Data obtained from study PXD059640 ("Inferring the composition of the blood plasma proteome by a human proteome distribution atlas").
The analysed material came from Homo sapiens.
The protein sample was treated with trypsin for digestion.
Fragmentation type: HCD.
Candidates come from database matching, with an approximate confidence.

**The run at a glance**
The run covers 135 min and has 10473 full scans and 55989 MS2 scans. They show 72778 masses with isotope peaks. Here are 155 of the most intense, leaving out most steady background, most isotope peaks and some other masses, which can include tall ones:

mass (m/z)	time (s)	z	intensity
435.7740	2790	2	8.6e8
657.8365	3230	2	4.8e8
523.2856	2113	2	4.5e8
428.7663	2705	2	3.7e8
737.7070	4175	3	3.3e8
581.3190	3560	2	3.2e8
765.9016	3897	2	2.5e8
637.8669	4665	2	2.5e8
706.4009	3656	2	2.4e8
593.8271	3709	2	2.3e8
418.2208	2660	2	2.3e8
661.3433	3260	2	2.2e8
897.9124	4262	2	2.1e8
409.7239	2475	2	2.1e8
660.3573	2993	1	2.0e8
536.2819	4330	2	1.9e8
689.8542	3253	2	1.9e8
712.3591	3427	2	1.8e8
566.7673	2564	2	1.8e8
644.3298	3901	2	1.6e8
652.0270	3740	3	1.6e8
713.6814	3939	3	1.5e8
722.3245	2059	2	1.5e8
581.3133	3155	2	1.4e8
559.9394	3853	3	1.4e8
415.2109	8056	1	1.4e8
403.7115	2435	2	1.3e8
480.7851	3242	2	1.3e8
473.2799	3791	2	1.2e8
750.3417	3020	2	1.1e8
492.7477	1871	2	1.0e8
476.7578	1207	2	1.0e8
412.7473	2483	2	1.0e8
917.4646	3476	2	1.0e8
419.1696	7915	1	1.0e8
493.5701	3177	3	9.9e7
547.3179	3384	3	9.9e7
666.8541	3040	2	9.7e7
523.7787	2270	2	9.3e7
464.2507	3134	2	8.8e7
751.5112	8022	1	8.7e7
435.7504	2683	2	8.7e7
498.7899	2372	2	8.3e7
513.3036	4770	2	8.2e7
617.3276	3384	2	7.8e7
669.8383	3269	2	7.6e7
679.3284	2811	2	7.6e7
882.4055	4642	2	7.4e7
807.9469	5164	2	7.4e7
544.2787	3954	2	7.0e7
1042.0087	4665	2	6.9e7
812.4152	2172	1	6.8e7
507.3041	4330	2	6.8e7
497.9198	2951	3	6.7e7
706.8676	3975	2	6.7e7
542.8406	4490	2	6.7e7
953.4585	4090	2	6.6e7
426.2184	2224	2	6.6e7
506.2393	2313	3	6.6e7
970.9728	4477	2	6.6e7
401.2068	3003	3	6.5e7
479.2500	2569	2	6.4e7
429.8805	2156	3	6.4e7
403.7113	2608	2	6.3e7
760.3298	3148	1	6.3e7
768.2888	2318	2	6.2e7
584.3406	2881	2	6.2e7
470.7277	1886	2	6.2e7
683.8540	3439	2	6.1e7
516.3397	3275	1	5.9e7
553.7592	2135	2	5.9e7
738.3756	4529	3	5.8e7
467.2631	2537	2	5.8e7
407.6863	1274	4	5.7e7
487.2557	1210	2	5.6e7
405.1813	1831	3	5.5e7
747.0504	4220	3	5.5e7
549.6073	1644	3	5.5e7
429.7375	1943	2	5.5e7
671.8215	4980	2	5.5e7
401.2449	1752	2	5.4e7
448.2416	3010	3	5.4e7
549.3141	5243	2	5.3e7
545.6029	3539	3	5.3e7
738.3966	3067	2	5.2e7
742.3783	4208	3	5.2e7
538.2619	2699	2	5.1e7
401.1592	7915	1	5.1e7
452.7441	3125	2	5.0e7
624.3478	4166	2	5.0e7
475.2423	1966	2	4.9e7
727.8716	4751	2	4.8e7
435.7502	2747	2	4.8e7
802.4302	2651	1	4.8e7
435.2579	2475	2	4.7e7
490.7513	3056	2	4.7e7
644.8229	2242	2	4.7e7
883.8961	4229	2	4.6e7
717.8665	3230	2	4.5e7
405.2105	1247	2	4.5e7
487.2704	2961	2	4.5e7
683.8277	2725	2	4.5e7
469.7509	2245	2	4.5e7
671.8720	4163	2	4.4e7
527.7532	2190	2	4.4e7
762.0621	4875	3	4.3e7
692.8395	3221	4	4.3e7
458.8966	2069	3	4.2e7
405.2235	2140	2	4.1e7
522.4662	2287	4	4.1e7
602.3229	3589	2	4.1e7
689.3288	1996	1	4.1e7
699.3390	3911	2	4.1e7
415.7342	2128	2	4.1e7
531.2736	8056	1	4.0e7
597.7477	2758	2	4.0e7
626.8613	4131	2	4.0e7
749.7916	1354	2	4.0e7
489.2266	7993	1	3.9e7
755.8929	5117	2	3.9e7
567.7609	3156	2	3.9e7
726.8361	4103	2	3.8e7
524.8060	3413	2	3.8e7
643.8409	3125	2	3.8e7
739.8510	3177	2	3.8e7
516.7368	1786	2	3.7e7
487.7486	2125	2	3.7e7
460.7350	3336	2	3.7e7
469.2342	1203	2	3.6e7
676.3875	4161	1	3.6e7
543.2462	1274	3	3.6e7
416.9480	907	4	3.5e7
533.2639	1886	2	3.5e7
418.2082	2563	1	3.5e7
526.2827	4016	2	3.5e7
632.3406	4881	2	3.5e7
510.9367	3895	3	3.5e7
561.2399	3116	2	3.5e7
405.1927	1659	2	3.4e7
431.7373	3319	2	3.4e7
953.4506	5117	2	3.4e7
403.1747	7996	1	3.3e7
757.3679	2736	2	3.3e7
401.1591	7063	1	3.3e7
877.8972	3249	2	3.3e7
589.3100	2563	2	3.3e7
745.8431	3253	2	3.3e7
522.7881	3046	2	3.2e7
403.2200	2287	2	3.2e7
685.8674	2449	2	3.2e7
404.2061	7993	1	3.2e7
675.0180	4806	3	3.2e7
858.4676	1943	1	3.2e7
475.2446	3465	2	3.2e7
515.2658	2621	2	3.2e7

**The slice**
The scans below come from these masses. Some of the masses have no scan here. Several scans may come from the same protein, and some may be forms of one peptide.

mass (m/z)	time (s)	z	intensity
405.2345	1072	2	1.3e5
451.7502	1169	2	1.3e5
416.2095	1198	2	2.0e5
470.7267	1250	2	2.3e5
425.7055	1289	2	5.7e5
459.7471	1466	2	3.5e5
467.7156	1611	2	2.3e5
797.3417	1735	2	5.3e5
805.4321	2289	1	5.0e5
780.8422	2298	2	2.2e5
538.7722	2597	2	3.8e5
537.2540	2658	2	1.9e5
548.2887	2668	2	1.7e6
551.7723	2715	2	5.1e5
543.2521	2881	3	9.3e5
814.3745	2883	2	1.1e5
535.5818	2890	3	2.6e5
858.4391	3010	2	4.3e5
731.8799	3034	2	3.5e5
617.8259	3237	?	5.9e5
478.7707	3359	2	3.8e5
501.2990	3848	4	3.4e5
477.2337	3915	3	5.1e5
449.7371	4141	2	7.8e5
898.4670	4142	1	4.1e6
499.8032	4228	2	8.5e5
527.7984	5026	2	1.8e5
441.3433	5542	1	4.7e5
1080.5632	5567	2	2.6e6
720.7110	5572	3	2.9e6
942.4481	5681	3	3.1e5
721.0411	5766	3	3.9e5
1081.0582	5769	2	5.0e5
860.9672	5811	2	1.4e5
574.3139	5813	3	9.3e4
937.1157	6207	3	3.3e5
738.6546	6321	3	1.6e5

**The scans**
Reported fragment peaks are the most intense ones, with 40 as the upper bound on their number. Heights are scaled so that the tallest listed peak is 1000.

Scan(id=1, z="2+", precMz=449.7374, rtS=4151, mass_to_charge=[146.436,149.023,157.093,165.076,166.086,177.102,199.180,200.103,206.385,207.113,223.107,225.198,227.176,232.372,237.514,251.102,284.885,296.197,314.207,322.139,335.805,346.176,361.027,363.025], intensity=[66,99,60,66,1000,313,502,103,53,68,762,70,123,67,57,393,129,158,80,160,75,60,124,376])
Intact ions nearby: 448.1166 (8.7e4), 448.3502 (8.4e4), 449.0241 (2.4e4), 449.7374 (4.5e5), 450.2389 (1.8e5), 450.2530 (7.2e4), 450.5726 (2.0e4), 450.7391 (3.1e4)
Peptide: IISYAQGF [fairly confident]
Assignments: [(166.086, "y1"), (199.180, "a2"), (200.103, "int(AQ)"), (223.107, "y2"), (227.176, "b2"), (251.102, "int(SY)"), (296.197, "b3-18"), (314.207, "b3"), (322.139, "int(SYA)")]

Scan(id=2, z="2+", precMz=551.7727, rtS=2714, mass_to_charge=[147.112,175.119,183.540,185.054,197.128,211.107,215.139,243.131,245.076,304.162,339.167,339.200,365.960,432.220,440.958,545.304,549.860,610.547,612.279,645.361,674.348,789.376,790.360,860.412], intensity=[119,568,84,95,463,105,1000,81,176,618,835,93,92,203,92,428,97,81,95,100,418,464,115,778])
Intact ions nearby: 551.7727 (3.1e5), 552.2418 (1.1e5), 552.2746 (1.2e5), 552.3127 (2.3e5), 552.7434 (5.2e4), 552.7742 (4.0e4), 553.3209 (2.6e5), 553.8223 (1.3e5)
Peptide: ELADELQER [confident]
Assignments: [(175.119, "y1"), (215.139, "a2"), (243.131, "b2"), (245.076, "int(DE)"), (304.162, "y2"), (432.220, "y3"), (545.304, "y4"), (674.348, "y5"), (789.376, "y6"), (860.412, "y7")]

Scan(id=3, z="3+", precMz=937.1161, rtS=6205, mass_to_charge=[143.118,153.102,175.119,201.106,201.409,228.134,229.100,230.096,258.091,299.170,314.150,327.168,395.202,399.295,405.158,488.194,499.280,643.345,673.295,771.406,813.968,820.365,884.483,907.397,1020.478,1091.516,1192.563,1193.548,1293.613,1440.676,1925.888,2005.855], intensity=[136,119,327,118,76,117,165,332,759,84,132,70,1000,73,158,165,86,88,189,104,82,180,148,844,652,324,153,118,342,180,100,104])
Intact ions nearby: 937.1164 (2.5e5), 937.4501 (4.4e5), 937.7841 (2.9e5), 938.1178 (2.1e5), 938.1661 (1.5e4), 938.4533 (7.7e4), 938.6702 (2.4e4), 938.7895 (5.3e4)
Peptide: AVSTGVQAGIPMPC[Carbamidomethyl]FTTALSFYDGYR [confident]
Assignments: [(143.118, "a2"), (153.102, "b2-18"), (175.119, "y1"), (201.106, "int(PM-28)"), (228.134, "int(VQ)"), (229.100, "int(PM)"), (230.096, "int(PC[Carbamidomethyl]-28)"), (258.091, "int(PC[Carbamidomethyl])"), (299.170, "int(VQA)"), (395.202, "y3"), (405.158, "int(PC[Carbamidomethyl]F)"), (643.345, "b7"), (673.295, "y5"), (771.406, "b9"), (820.365, "y6"), (884.483, "b10"), (907.397, "y7"), (1020.478, "y8"), (1091.516, "y9"), (1192.563, "y10"), (1293.613, "y11"), (1440.676, "y12")]

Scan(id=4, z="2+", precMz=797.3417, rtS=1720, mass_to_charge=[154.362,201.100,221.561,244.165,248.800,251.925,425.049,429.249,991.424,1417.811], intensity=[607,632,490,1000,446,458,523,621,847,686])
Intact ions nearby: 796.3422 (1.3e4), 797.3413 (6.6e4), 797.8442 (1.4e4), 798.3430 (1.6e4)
Peptide: GGSQSWSSGESDGQPK [tentative]
Assignments: [(244.165, "y2"), (429.249, "y4"), (991.424, "y10")]

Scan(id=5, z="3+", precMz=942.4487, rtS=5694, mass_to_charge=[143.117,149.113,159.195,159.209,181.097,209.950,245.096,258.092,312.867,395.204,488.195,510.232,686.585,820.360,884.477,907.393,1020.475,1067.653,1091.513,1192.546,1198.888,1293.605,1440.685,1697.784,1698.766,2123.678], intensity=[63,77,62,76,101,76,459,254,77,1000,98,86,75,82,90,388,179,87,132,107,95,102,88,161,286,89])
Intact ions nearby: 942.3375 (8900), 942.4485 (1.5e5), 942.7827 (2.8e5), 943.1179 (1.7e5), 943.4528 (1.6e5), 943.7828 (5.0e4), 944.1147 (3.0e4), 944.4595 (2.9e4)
Compared with scan 3, this peptide measures about 16.00 Da heavier. Recurring here: scan 3's y3, y6, y7, y8, y9, y10, y11 and y12.
Peptide: AVSTGVQAGIPM[Oxidation]PC[Carbamidomethyl]FTTALSFYDGYR [fairly confident]
Assignments: [(143.117, "a2"), (245.096, "int(PM[Oxidation])"), (258.092, "int(PC[Carbamidomethyl])"), (395.204, "y3"), (510.232, "y4"), (820.360, "y6"), (884.477, "b10"), (907.393, "y7"), (1020.475, "y8"), (1091.513, "y9"), (1192.546, "y10"), (1293.605, "y11"), (1440.685, "y12"), (1697.784, "y14")]

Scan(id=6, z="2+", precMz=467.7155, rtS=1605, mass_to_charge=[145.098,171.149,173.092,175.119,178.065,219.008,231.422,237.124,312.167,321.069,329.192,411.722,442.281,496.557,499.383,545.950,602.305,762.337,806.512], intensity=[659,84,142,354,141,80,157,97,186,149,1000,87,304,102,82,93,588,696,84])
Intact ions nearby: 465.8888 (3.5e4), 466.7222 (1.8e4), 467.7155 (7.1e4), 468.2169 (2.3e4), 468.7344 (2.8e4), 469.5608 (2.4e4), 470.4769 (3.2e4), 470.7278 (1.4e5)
Peptide: TAC[Carbamidomethyl]C[Carbamidomethyl]IPGR [confident]
Assignments: [(145.098, "a2"), (173.092, "b2"), (175.119, "y1"), (312.167, "y3-17"), (321.069, "int(C[Carbamidomethyl]C[Carbamidomethyl])"), (329.192, "y3"), (442.281, "y4"), (602.305, "y5"), (762.337, "y6")]

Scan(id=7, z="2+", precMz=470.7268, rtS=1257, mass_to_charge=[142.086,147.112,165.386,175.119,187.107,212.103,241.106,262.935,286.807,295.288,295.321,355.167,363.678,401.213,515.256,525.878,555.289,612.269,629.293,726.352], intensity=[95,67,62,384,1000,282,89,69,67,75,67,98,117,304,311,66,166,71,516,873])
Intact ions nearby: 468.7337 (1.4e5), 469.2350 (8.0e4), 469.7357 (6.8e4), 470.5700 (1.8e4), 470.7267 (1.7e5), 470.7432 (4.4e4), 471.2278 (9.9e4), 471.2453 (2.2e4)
Peptide: DVPNNPER [confident]
Assignments: [(175.119, "y1"), (187.107, "a2"), (212.103, "int(PN)"), (355.167, "y6-17^2+"), (363.678, "y6^2+"), (401.213, "y3"), (515.256, "y4"), (612.269, "y5-17"), (629.293, "y5"), (726.352, "y6")]

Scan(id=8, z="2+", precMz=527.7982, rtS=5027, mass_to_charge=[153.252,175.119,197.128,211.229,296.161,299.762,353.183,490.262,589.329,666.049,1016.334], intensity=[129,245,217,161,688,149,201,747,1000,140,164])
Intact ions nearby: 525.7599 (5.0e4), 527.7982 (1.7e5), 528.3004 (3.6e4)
Peptide: [Gln->pyro-Glu]-QLAGLVESVR [confident]
Assignments: [(175.119, "y1"), (197.128, "a2"), (296.161, "b3"), (353.183, "b4"), (490.262, "y4"), (589.329, "y5")]

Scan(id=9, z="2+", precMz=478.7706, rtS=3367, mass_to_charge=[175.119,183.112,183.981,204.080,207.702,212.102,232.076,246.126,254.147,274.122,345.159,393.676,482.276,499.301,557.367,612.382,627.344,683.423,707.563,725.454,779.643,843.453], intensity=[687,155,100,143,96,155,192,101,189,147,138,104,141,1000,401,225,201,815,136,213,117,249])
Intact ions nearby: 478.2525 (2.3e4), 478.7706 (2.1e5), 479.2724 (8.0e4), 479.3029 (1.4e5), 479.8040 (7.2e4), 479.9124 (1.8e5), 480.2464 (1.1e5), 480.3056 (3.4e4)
Peptide: LC[Carbamidomethyl]LAIPGGR [fairly confident]; or LC[Carbamidomethyl]ALIPGGR [doubtful]
Assignments for the leading candidate: [(175.119, "y1"), (212.102, "int(PGG)"), (246.126, "a2"), (274.122, "b2"), (345.159, "int(C[Carbamidomethyl]LA)"), (482.276, "y5-17"), (499.301, "y5"), (683.423, "y7"), (843.453, "y8")]

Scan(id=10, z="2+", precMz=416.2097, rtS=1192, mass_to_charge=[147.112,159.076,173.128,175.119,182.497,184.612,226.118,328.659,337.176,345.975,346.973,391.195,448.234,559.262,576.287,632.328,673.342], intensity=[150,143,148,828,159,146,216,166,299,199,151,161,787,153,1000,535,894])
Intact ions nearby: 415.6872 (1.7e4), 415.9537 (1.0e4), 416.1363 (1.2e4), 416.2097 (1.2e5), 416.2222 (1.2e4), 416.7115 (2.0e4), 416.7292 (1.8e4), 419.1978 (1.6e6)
Peptide: ASPQLC[Carbamidomethyl]R [confident]
Assignments: [(159.076, "b2"), (175.119, "y1"), (226.118, "int(PQ)"), (328.659, "y5-17^2+"), (337.176, "y5^2+"), (448.234, "y3"), (559.262, "y4-17"), (576.287, "y4"), (673.342, "y5")]

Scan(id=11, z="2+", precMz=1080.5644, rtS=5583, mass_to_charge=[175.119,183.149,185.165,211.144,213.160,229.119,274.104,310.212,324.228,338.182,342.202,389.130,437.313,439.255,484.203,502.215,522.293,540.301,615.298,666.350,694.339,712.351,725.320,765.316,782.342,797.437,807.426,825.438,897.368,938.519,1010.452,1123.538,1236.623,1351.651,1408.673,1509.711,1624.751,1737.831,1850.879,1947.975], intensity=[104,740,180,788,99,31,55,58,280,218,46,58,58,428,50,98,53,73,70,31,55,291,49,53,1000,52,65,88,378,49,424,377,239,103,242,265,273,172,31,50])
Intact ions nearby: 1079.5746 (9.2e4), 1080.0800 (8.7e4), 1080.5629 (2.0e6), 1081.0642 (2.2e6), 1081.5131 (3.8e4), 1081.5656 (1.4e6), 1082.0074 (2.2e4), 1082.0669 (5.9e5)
Peptide: LVPLLDTGDIIIDGGNSEYR [confident]
Assignments: [(175.119, "y1"), (183.149, "int(PL-28)"), (185.165, "a2"), (211.144, "int(PL)"), (213.160, "b2"), (229.119, "int(LD)"), (274.104, "int(DTG)"), (310.212, "b3"), (324.228, "int(PLL)"), (338.182, "y2"), (342.202, "int(LLD)"), (389.130, "int(DTGD)"), (439.255, "int(PLLD)"), (540.301, "int(PLLDT)"), (725.320, "y6"), (765.316, "y7-17"), (782.342, "y7"), (897.368, "y8"), (1010.452, "y9"), (1123.538, "y10"), (1236.623, "y11"), (1351.651, "y12"), (1408.673, "y13"), (1509.711, "y14"), (1624.751, "y15"), (1737.831, "y16"), (1947.975, "y18")]

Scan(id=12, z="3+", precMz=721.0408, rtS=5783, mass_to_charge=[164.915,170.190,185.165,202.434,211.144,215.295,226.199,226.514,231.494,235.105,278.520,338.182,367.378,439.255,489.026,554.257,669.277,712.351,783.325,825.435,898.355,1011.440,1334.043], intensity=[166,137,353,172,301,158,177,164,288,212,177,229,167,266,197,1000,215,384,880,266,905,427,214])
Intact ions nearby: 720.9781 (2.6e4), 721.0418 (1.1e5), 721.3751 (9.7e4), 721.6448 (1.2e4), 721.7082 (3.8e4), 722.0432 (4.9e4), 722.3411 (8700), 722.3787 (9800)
Relative to scan 11, this peptide measures about 0.99 Da heavier. The peaks in common include that scan's y2. Moved by the same mass: that scan's y7 to 783.325, y8 to 898.355, y9 to 1011.440.
Peptide: LVPLLDTGDIIIDGGN[Deamidated]SEYR [fairly confident]
Assignments: [(185.165, "a2"), (211.144, "int(PL)"), (338.182, "y2"), (439.255, "int(PLLD)"), (554.257, "y4"), (669.277, "y5"), (783.325, "y7"), (898.355, "y8"), (1011.440, "y9")]

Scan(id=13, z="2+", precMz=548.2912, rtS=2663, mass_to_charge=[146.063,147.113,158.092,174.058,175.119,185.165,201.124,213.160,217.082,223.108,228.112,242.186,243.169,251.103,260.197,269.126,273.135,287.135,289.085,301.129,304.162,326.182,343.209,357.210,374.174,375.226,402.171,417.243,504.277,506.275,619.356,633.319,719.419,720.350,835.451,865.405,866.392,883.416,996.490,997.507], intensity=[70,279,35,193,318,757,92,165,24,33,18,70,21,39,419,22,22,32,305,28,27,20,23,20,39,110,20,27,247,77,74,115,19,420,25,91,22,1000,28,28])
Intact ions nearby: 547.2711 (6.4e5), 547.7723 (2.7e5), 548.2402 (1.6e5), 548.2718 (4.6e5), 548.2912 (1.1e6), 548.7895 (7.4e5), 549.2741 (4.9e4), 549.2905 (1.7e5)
Peptide: VIYSESLER [fairly confident]
Assignments: [(158.092, "y1-17"), (175.119, "y1"), (185.165, "a2"), (201.124, "int(SL)"), (213.160, "b2"), (217.082, "int(SE)"), (223.108, "int(YS-28)"), (251.103, "int(YS)"), (287.135, "y2-17"), (304.162, "y2"), (417.243, "y3"), (504.277, "y4"), (633.319, "y5"), (720.350, "y6"), (865.405, "y7-18"), (866.392, "y7-17"), (883.416, "y7"), (996.490, "y8")]

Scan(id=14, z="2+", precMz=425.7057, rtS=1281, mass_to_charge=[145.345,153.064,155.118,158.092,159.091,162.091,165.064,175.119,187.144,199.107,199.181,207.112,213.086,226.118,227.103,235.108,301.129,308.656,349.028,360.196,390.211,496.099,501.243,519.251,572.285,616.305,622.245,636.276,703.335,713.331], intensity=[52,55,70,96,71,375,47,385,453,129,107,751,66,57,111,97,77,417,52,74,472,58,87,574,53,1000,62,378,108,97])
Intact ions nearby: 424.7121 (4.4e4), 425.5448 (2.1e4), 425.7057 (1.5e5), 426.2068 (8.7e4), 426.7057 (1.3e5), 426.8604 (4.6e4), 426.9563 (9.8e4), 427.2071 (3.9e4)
Peptide: FSPENTR [confident]
Assignments: [(158.092, "y1-17"), (175.119, "y1"), (199.107, "int(PE-28)"), (207.112, "a2"), (227.103, "int(PE)"), (235.108, "b2"), (308.656, "y5^2+"), (390.211, "y3"), (501.243, "y4-18"), (519.251, "y4"), (616.305, "y5"), (703.335, "y6")]

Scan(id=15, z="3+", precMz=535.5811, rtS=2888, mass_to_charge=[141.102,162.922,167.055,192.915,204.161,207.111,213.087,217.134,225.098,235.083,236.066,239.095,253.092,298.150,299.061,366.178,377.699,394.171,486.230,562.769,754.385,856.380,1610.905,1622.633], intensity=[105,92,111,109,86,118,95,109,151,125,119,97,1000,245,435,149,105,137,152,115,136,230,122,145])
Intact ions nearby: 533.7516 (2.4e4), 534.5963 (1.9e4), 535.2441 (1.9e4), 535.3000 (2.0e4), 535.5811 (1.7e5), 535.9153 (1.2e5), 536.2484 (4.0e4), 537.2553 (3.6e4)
Peptide: DHLDPASDVRDDHL [fairly confident]
Assignments: [(213.087, "int(DP)"), (225.098, "a2"), (235.083, "b2-18"), (253.092, "b2"), (366.178, "b3"), (377.699, "y6^2+"), (486.230, "int(DVRD)"), (562.769, "y10^2+"), (754.385, "y6")]

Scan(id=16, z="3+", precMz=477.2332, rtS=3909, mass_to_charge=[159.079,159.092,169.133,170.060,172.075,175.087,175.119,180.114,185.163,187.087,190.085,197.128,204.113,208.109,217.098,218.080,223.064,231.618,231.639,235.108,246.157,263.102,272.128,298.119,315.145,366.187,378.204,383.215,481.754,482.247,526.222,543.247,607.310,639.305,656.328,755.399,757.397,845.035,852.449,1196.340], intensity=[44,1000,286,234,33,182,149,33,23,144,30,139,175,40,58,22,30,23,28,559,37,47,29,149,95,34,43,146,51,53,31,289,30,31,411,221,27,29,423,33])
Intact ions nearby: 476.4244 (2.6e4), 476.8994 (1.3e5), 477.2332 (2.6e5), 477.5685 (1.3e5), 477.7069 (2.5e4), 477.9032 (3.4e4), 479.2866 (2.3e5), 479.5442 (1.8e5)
Peptide: DFWQPVIC[Carbamidomethyl]HAR picked at isotope +1 [confident]
Assignments: [(159.092, "W immonium"), (169.133, "int(PV-28)"), (175.119, "y1"), (197.128, "int(PV)"), (235.108, "a2"), (246.157, "y2"), (263.102, "b2"), (272.128, "y4^2+"), (315.145, "int(WQ)"), (366.187, "y3-17"), (378.204, "y6^2+"), (383.215, "y3"), (482.247, "y8-17^2+"), (526.222, "y4-17"), (543.247, "y4"), (639.305, "y5-17"), (656.328, "y5"), (755.399, "y6"), (852.449, "y7")]

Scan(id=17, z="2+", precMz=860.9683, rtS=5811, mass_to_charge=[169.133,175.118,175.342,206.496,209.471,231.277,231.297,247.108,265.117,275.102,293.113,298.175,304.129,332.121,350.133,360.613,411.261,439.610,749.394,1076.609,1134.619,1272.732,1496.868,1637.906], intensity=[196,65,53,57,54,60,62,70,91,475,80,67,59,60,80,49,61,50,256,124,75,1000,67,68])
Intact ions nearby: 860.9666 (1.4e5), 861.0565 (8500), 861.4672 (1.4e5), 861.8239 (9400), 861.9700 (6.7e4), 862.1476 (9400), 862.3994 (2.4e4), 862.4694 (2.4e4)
Peptide: EYGVPVTLIGEAVFAR [fairly confident]
Assignments: [(175.118, "y1"), (265.117, "a2"), (275.102, "b2-18"), (293.113, "b2"), (298.175, "int(PVT)"), (332.121, "b3-18"), (350.133, "b3"), (411.261, "int(PVTL)"), (749.394, "y7"), (1076.609, "y10"), (1272.732, "y12")]

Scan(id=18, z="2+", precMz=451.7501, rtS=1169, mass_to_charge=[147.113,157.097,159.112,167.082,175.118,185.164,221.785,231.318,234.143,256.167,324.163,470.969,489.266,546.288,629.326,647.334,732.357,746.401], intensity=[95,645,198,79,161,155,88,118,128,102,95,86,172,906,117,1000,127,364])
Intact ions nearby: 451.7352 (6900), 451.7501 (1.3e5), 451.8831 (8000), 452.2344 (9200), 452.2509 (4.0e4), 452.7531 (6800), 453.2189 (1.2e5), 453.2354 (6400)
Peptide: GVVTGPSASK [confident]
Assignments: [(147.113, "y1"), (157.097, "b2"), (234.143, "y2"), (256.167, "b3"), (489.266, "y5"), (546.288, "y6"), (629.326, "y7-18"), (647.334, "y7"), (746.401, "y8")]

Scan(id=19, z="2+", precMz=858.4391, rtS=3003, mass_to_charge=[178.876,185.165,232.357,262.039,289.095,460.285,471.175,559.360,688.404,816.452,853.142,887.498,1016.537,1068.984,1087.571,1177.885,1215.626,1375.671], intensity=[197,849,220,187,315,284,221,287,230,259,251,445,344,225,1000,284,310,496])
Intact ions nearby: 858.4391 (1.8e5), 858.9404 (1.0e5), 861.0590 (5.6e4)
Peptide: VIQC[Carbamidomethyl]QAEAQEVTIAR [confident]
Assignments: [(185.165, "a2"), (289.095, "int(QC[Carbamidomethyl])"), (460.285, "y4"), (559.360, "y5"), (688.404, "y6"), (816.452, "y7"), (887.498, "y8"), (1016.537, "y9"), (1087.571, "y10"), (1215.626, "y11"), (1375.671, "y12")]

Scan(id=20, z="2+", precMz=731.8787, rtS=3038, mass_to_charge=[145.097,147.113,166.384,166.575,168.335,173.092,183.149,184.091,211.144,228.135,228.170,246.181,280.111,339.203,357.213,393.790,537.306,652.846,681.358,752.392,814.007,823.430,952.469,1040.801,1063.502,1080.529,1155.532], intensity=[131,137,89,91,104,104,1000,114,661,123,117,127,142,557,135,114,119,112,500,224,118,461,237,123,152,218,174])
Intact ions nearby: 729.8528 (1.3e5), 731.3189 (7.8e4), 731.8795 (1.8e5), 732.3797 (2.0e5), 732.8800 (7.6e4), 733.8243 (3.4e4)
Peptide: TAPLQEAAGSYQVK [confident]
Assignments: [(145.097, "a2"), (147.113, "y1"), (173.092, "b2"), (183.149, "int(PL-28)"), (211.144, "int(PL)"), (228.135, "int(QV)"), (228.170, "y2-18"), (246.181, "y2"), (339.203, "int(PLQ)"), (357.213, "y3-17"), (537.306, "y4"), (681.358, "y6"), (752.392, "y7"), (823.430, "y8"), (952.469, "y9"), (1063.502, "y10-17"), (1080.529, "y10")]

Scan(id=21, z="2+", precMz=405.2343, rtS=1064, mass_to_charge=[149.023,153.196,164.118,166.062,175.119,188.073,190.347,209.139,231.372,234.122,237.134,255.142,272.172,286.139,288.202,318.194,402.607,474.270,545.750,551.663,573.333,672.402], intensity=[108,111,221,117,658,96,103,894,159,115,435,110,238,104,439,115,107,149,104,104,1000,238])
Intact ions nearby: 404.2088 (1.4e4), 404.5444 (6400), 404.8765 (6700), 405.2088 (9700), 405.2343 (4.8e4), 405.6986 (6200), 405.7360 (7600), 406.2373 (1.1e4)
Peptide: HVVGEIR [confident]
Assignments: [(175.119, "y1"), (209.139, "a2"), (237.134, "b2"), (286.139, "int(VGE)"), (288.202, "y2"), (318.194, "b3-18"), (474.270, "y4"), (573.333, "y5"), (672.402, "y6")]

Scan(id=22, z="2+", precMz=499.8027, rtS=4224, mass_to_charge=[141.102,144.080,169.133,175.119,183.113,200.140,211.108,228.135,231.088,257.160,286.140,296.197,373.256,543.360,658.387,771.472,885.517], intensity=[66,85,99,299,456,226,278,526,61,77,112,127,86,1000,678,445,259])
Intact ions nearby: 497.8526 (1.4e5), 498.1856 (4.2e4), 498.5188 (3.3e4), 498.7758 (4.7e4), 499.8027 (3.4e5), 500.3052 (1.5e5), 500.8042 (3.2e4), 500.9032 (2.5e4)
Peptide: LNLDGLVVR [confident]
Assignments: [(175.119, "y1"), (200.140, "a2"), (211.108, "b2-17"), (228.135, "b2"), (257.160, "y2-17"), (286.140, "int(LDG)"), (373.256, "y3"), (543.360, "y5"), (658.387, "y6"), (771.472, "y7"), (885.517, "y8")]

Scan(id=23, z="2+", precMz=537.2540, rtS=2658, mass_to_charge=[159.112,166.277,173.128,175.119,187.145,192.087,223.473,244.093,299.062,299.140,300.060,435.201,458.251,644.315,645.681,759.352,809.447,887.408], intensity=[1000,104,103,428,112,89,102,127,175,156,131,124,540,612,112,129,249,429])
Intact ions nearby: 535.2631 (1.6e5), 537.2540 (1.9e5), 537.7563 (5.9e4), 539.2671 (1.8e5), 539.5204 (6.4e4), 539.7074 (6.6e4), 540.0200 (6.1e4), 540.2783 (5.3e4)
Peptide: SVQDGEPWR [confident]
Assignments: [(159.112, "a2"), (175.119, "y1"), (244.093, "int(QD)"), (435.201, "y7-18^2+"), (458.251, "y3"), (644.315, "y5"), (759.352, "y6"), (887.408, "y7")]

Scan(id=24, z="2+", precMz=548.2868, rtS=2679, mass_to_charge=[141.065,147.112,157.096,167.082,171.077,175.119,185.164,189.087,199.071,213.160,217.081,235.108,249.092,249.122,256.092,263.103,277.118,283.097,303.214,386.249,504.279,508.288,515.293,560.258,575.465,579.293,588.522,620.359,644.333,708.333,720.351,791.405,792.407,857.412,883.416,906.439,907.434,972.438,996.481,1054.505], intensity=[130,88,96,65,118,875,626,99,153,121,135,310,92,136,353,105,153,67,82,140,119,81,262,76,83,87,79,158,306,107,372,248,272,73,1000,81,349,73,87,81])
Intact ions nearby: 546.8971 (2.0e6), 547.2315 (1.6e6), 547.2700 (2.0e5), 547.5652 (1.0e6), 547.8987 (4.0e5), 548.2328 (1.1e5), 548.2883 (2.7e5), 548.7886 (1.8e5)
The same precursor as scan 13 and at about the same time. Recurring here: scan 13's b2, y1, y4, y6 and y7.
Peptide: VIYSESLER [confident]
Assignments: [(175.119, "y1"), (185.164, "a2"), (189.087, "int(SE-28)"), (199.071, "int(SE-18)"), (213.160, "b2"), (217.081, "int(SE)"), (504.279, "y4"), (720.351, "y6"), (792.407, "b7"), (883.416, "y7")]

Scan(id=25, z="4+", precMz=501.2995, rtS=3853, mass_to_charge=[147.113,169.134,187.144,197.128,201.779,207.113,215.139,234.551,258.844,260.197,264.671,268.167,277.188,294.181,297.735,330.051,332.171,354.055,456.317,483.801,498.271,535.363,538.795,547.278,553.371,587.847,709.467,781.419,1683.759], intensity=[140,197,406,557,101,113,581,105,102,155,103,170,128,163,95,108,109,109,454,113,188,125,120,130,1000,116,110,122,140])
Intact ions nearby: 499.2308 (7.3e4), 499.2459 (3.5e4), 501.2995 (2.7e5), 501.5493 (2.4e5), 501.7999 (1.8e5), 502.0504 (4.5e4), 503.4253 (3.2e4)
Peptide: ITAYKPPHSVILEPPVLK [fairly confident]
Assignments: [(147.113, "y1"), (187.144, "a2"), (197.128, "b2-18"), (215.139, "b2"), (260.197, "y2"), (268.167, "b3-18"), (277.188, "y5^2+"), (294.181, "int(PPV)"), (332.171, "int(PPH)"), (456.317, "y4"), (498.271, "b9^2+"), (538.795, "b10-18^2+"), (553.371, "y5")]

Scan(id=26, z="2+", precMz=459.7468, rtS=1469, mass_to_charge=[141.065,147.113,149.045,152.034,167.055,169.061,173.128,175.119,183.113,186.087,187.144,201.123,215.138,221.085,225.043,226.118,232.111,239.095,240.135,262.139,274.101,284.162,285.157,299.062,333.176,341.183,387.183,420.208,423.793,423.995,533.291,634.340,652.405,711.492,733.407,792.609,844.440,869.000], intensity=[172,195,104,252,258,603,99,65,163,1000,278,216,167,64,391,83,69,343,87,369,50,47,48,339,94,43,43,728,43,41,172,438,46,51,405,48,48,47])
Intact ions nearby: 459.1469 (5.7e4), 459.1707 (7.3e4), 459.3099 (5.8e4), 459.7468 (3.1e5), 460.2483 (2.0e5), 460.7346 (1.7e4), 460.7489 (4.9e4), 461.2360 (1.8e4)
Peptide: GQVTISADK [confident]
Assignments: [(147.113, "y1"), (169.061, "b2-17"), (173.128, "int(VT-28)"), (183.113, "int(VT-18)"), (186.087, "b2"), (187.144, "int(TI-28)"), (201.123, "int(VT)"), (215.138, "int(TI)"), (262.139, "y2"), (274.101, "int(SAD)"), (285.157, "b3"), (333.176, "y3"), (387.183, "int(ISAD)"), (420.208, "y4"), (533.291, "y5"), (634.340, "y6"), (733.407, "y7"), (844.440, "y8-17")]

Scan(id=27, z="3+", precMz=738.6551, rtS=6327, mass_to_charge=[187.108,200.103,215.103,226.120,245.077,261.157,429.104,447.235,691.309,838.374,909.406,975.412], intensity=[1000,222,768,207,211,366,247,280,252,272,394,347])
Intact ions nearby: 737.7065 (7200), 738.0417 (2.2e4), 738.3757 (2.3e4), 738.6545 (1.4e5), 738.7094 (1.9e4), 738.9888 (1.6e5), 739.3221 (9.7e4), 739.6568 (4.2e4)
Peptide: DVLGM[Oxidation]AQDEMAQAFEDWNK [leaning]; or DVLGMAQDEM[Oxidation]AQAFEDWNK [doubtful]
Assignments for the leading candidate: [(187.108, "a2"), (200.103, "int(AQ)"), (215.103, "b2"), (245.077, "int(DE)"), (261.157, "y2"), (447.235, "y3"), (691.309, "y5"), (838.374, "y6"), (909.406, "y7"), (975.412, "b9")]

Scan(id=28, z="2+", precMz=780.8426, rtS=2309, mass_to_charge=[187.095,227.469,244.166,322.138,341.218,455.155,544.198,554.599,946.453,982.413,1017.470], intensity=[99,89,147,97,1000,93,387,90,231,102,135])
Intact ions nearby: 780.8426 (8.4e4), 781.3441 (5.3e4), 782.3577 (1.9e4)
Peptide: DQSSQGDEEKDPPK picked at isotope +1 [tentative]
Assignments: [(244.166, "y2"), (341.218, "y3")]

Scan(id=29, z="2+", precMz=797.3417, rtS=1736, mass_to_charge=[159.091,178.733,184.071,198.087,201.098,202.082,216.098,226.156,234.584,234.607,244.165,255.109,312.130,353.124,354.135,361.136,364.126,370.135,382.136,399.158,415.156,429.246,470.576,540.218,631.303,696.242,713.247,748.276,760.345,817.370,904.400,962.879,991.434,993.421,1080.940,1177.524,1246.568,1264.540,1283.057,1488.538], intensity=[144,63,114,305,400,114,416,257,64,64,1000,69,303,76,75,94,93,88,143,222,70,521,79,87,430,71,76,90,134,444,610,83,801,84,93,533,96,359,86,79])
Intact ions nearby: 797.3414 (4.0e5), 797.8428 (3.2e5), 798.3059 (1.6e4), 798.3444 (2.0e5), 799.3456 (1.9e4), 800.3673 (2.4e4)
Peptide: GGSQSWSSGESDGQPK [confident]
Assignments: [(159.091, "W immonium"), (184.071, "b3-18"), (198.087, "int(SQ-18)"), (202.082, "b3"), (216.098, "int(SQ)"), (226.156, "y2-18"), (244.165, "y2"), (312.130, "b4-18"), (361.136, "int(SSGE)"), (399.158, "b5-18"), (429.246, "y4"), (631.303, "y6"), (760.345, "y7"), (817.370, "y8"), (904.400, "y9"), (991.434, "y10"), (1177.524, "y11"), (1264.540, "y12")]

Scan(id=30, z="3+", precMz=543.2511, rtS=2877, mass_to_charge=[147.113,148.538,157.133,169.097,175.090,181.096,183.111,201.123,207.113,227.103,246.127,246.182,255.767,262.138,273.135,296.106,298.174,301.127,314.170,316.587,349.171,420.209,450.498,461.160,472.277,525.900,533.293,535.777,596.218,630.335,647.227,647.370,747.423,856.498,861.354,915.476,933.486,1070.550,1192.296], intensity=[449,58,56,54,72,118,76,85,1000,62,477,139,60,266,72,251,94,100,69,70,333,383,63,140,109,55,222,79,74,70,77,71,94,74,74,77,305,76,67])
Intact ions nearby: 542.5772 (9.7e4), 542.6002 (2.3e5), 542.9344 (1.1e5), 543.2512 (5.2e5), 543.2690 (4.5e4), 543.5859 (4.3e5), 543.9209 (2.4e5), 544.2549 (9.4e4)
Peptide: AYC[Carbamidomethyl]YHGETLLASDK [confident]
Assignments: [(147.113, "y1"), (175.090, "y3^2+"), (207.113, "a2"), (262.138, "y2"), (273.135, "int(YH-28)"), (301.127, "int(YH)"), (349.171, "y3"), (420.209, "y4"), (461.160, "int(C[Carbamidomethyl]YH)"), (533.293, "y5"), (535.777, "y10^2+"), (747.423, "y7"), (915.476, "y9-18"), (933.486, "y9"), (1070.550, "y10")]

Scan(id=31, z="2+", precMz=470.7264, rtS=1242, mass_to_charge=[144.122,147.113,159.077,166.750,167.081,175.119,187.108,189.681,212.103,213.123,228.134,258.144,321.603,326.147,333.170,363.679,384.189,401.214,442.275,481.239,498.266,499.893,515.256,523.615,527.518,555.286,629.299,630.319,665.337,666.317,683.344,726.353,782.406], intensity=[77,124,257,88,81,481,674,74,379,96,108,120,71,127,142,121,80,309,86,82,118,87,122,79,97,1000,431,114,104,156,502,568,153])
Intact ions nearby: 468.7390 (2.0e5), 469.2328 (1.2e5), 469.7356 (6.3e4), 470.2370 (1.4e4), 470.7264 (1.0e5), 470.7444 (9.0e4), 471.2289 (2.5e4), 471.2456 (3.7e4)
Same precursor as scan 7 and at about the same time. The peaks in common include that scan's y1, y3, y4, y5, y6 and y6^2+.
Peptide: DVPNNPER [confident]
Assignments: [(175.119, "y1"), (187.108, "a2"), (326.147, "int(PNN)"), (363.679, "y6^2+"), (384.189, "y3-17"), (401.214, "y3"), (515.256, "y4"), (629.299, "y5"), (726.353, "y6")]
Likely co-fragmented peptide: SAVQGPPER (2+, m/z 470.75): b2 159.077, b3 258.144, y4 498.266, y5 555.286, y6 683.344

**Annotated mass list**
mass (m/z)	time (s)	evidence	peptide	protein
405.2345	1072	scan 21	HVVGEIR	GALK1
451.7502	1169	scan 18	GVVTGPSASK	BROX
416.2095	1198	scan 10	ASPQLC[Carbamidomethyl]R	MPST
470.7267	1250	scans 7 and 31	DVPNNPER	TRIM58
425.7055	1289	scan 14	FSPENTR	SERPINC1
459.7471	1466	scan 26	GQVTISADK	IGHV5-51
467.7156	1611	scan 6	TAC[Carbamidomethyl]C[Carbamidomethyl]IPGR	TRIM58
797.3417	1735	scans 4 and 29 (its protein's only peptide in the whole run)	GGSQSWSSGESDGQPK	DNAJA4 (rests on one peptide)
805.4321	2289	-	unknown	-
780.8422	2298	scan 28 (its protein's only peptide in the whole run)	DQSSQGDEEKDPPK picked at isotope +1 (only a guess)	KANK4, if the peptide is right (rests on one peptide)
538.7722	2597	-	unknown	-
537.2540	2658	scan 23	SVQDGEPWR	TRIM58
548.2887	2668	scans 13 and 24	VIYSESLER	ICAM4
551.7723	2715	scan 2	ELADELQER	TRIM58
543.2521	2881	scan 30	AYC[Carbamidomethyl]YHGETLLASDK	BROX
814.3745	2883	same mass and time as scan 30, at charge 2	AYC[Carbamidomethyl]YHGETLLASDK	BROX
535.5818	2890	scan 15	DHLDPASDVRDDHL	TRIM58
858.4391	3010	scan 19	VIQC[Carbamidomethyl]QAEAQEVTIAR	BROX
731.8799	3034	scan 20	TAPLQEAAGSYQVK	TRIM58
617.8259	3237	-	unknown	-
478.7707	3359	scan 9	LC[Carbamidomethyl]LAIPGGR	LRP1B
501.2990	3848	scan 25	ITAYKPPHSVILEPPVLK	ICAM4
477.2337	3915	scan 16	DFWQPVIC[Carbamidomethyl]HAR picked at isotope +1	ICAM4
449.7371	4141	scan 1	IISYAQGF	PGD
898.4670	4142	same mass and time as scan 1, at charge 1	IISYAQGF	PGD
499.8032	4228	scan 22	LNLDGLVVR	ICAM4
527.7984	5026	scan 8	[Gln->pyro-Glu]-QLAGLVESVR	TRIM58
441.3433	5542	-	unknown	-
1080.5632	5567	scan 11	LVPLLDTGDIIIDGGNSEYR	PGD
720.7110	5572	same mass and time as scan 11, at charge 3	LVPLLDTGDIIIDGGNSEYR	PGD
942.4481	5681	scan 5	AVSTGVQAGIPM[Oxidation]PC[Carbamidomethyl]FTTALSFYDGYR	PGD
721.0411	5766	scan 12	LVPLLDTGDIIIDGGN[Deamidated]SEYR	PGD
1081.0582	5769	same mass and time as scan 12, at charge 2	LVPLLDTGDIIIDGGN[Deamidated]SEYR	PGD
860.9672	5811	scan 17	EYGVPVTLIGEAVFAR	PGD
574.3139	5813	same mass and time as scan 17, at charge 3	EYGVPVTLIGEAVFAR	PGD
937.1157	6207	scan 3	AVSTGVQAGIPMPC[Carbamidomethyl]FTTALSFYDGYR	PGD
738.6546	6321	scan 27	DVLGM[Oxidation]AQDEMAQAFEDWNK (site uncertain)	PGD

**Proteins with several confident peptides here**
- Scans 1, 3, 5, 11, 12, 17 and 27: 5 peptides of 6-phosphogluconate dehydrogenase, decarboxylating (PGD, P52209). These scans cover residues 88-107, 207-225, 273-288, 332-339 and 409-434 of its 483 residues.
- Scans 2, 6, 7, 8, 15, 20, 23 and 31: 7 peptides of E3 ubiquitin-protein ligase TRIM58 (TRIM58, Q8NG06). These scans cover residues 74-83, 129-142, 231-239, 275-282, 312-328 and 473-486 of its 486 residues.
- Scans 13, 16, 22, 24 and 25: 4 peptides of Intercellular adhesion molecule 4 (ICAM4, Q14773). These scans cover residues 128-145, 174-182 and 203-222 of its 271 residues.
- Scans 18, 19 and 30: 3 peptides of BRO1 domain-containing protein BROX (BROX, Q5VW32). These scans cover residues 22-31, 184-198 and 253-266 of its 411 residues.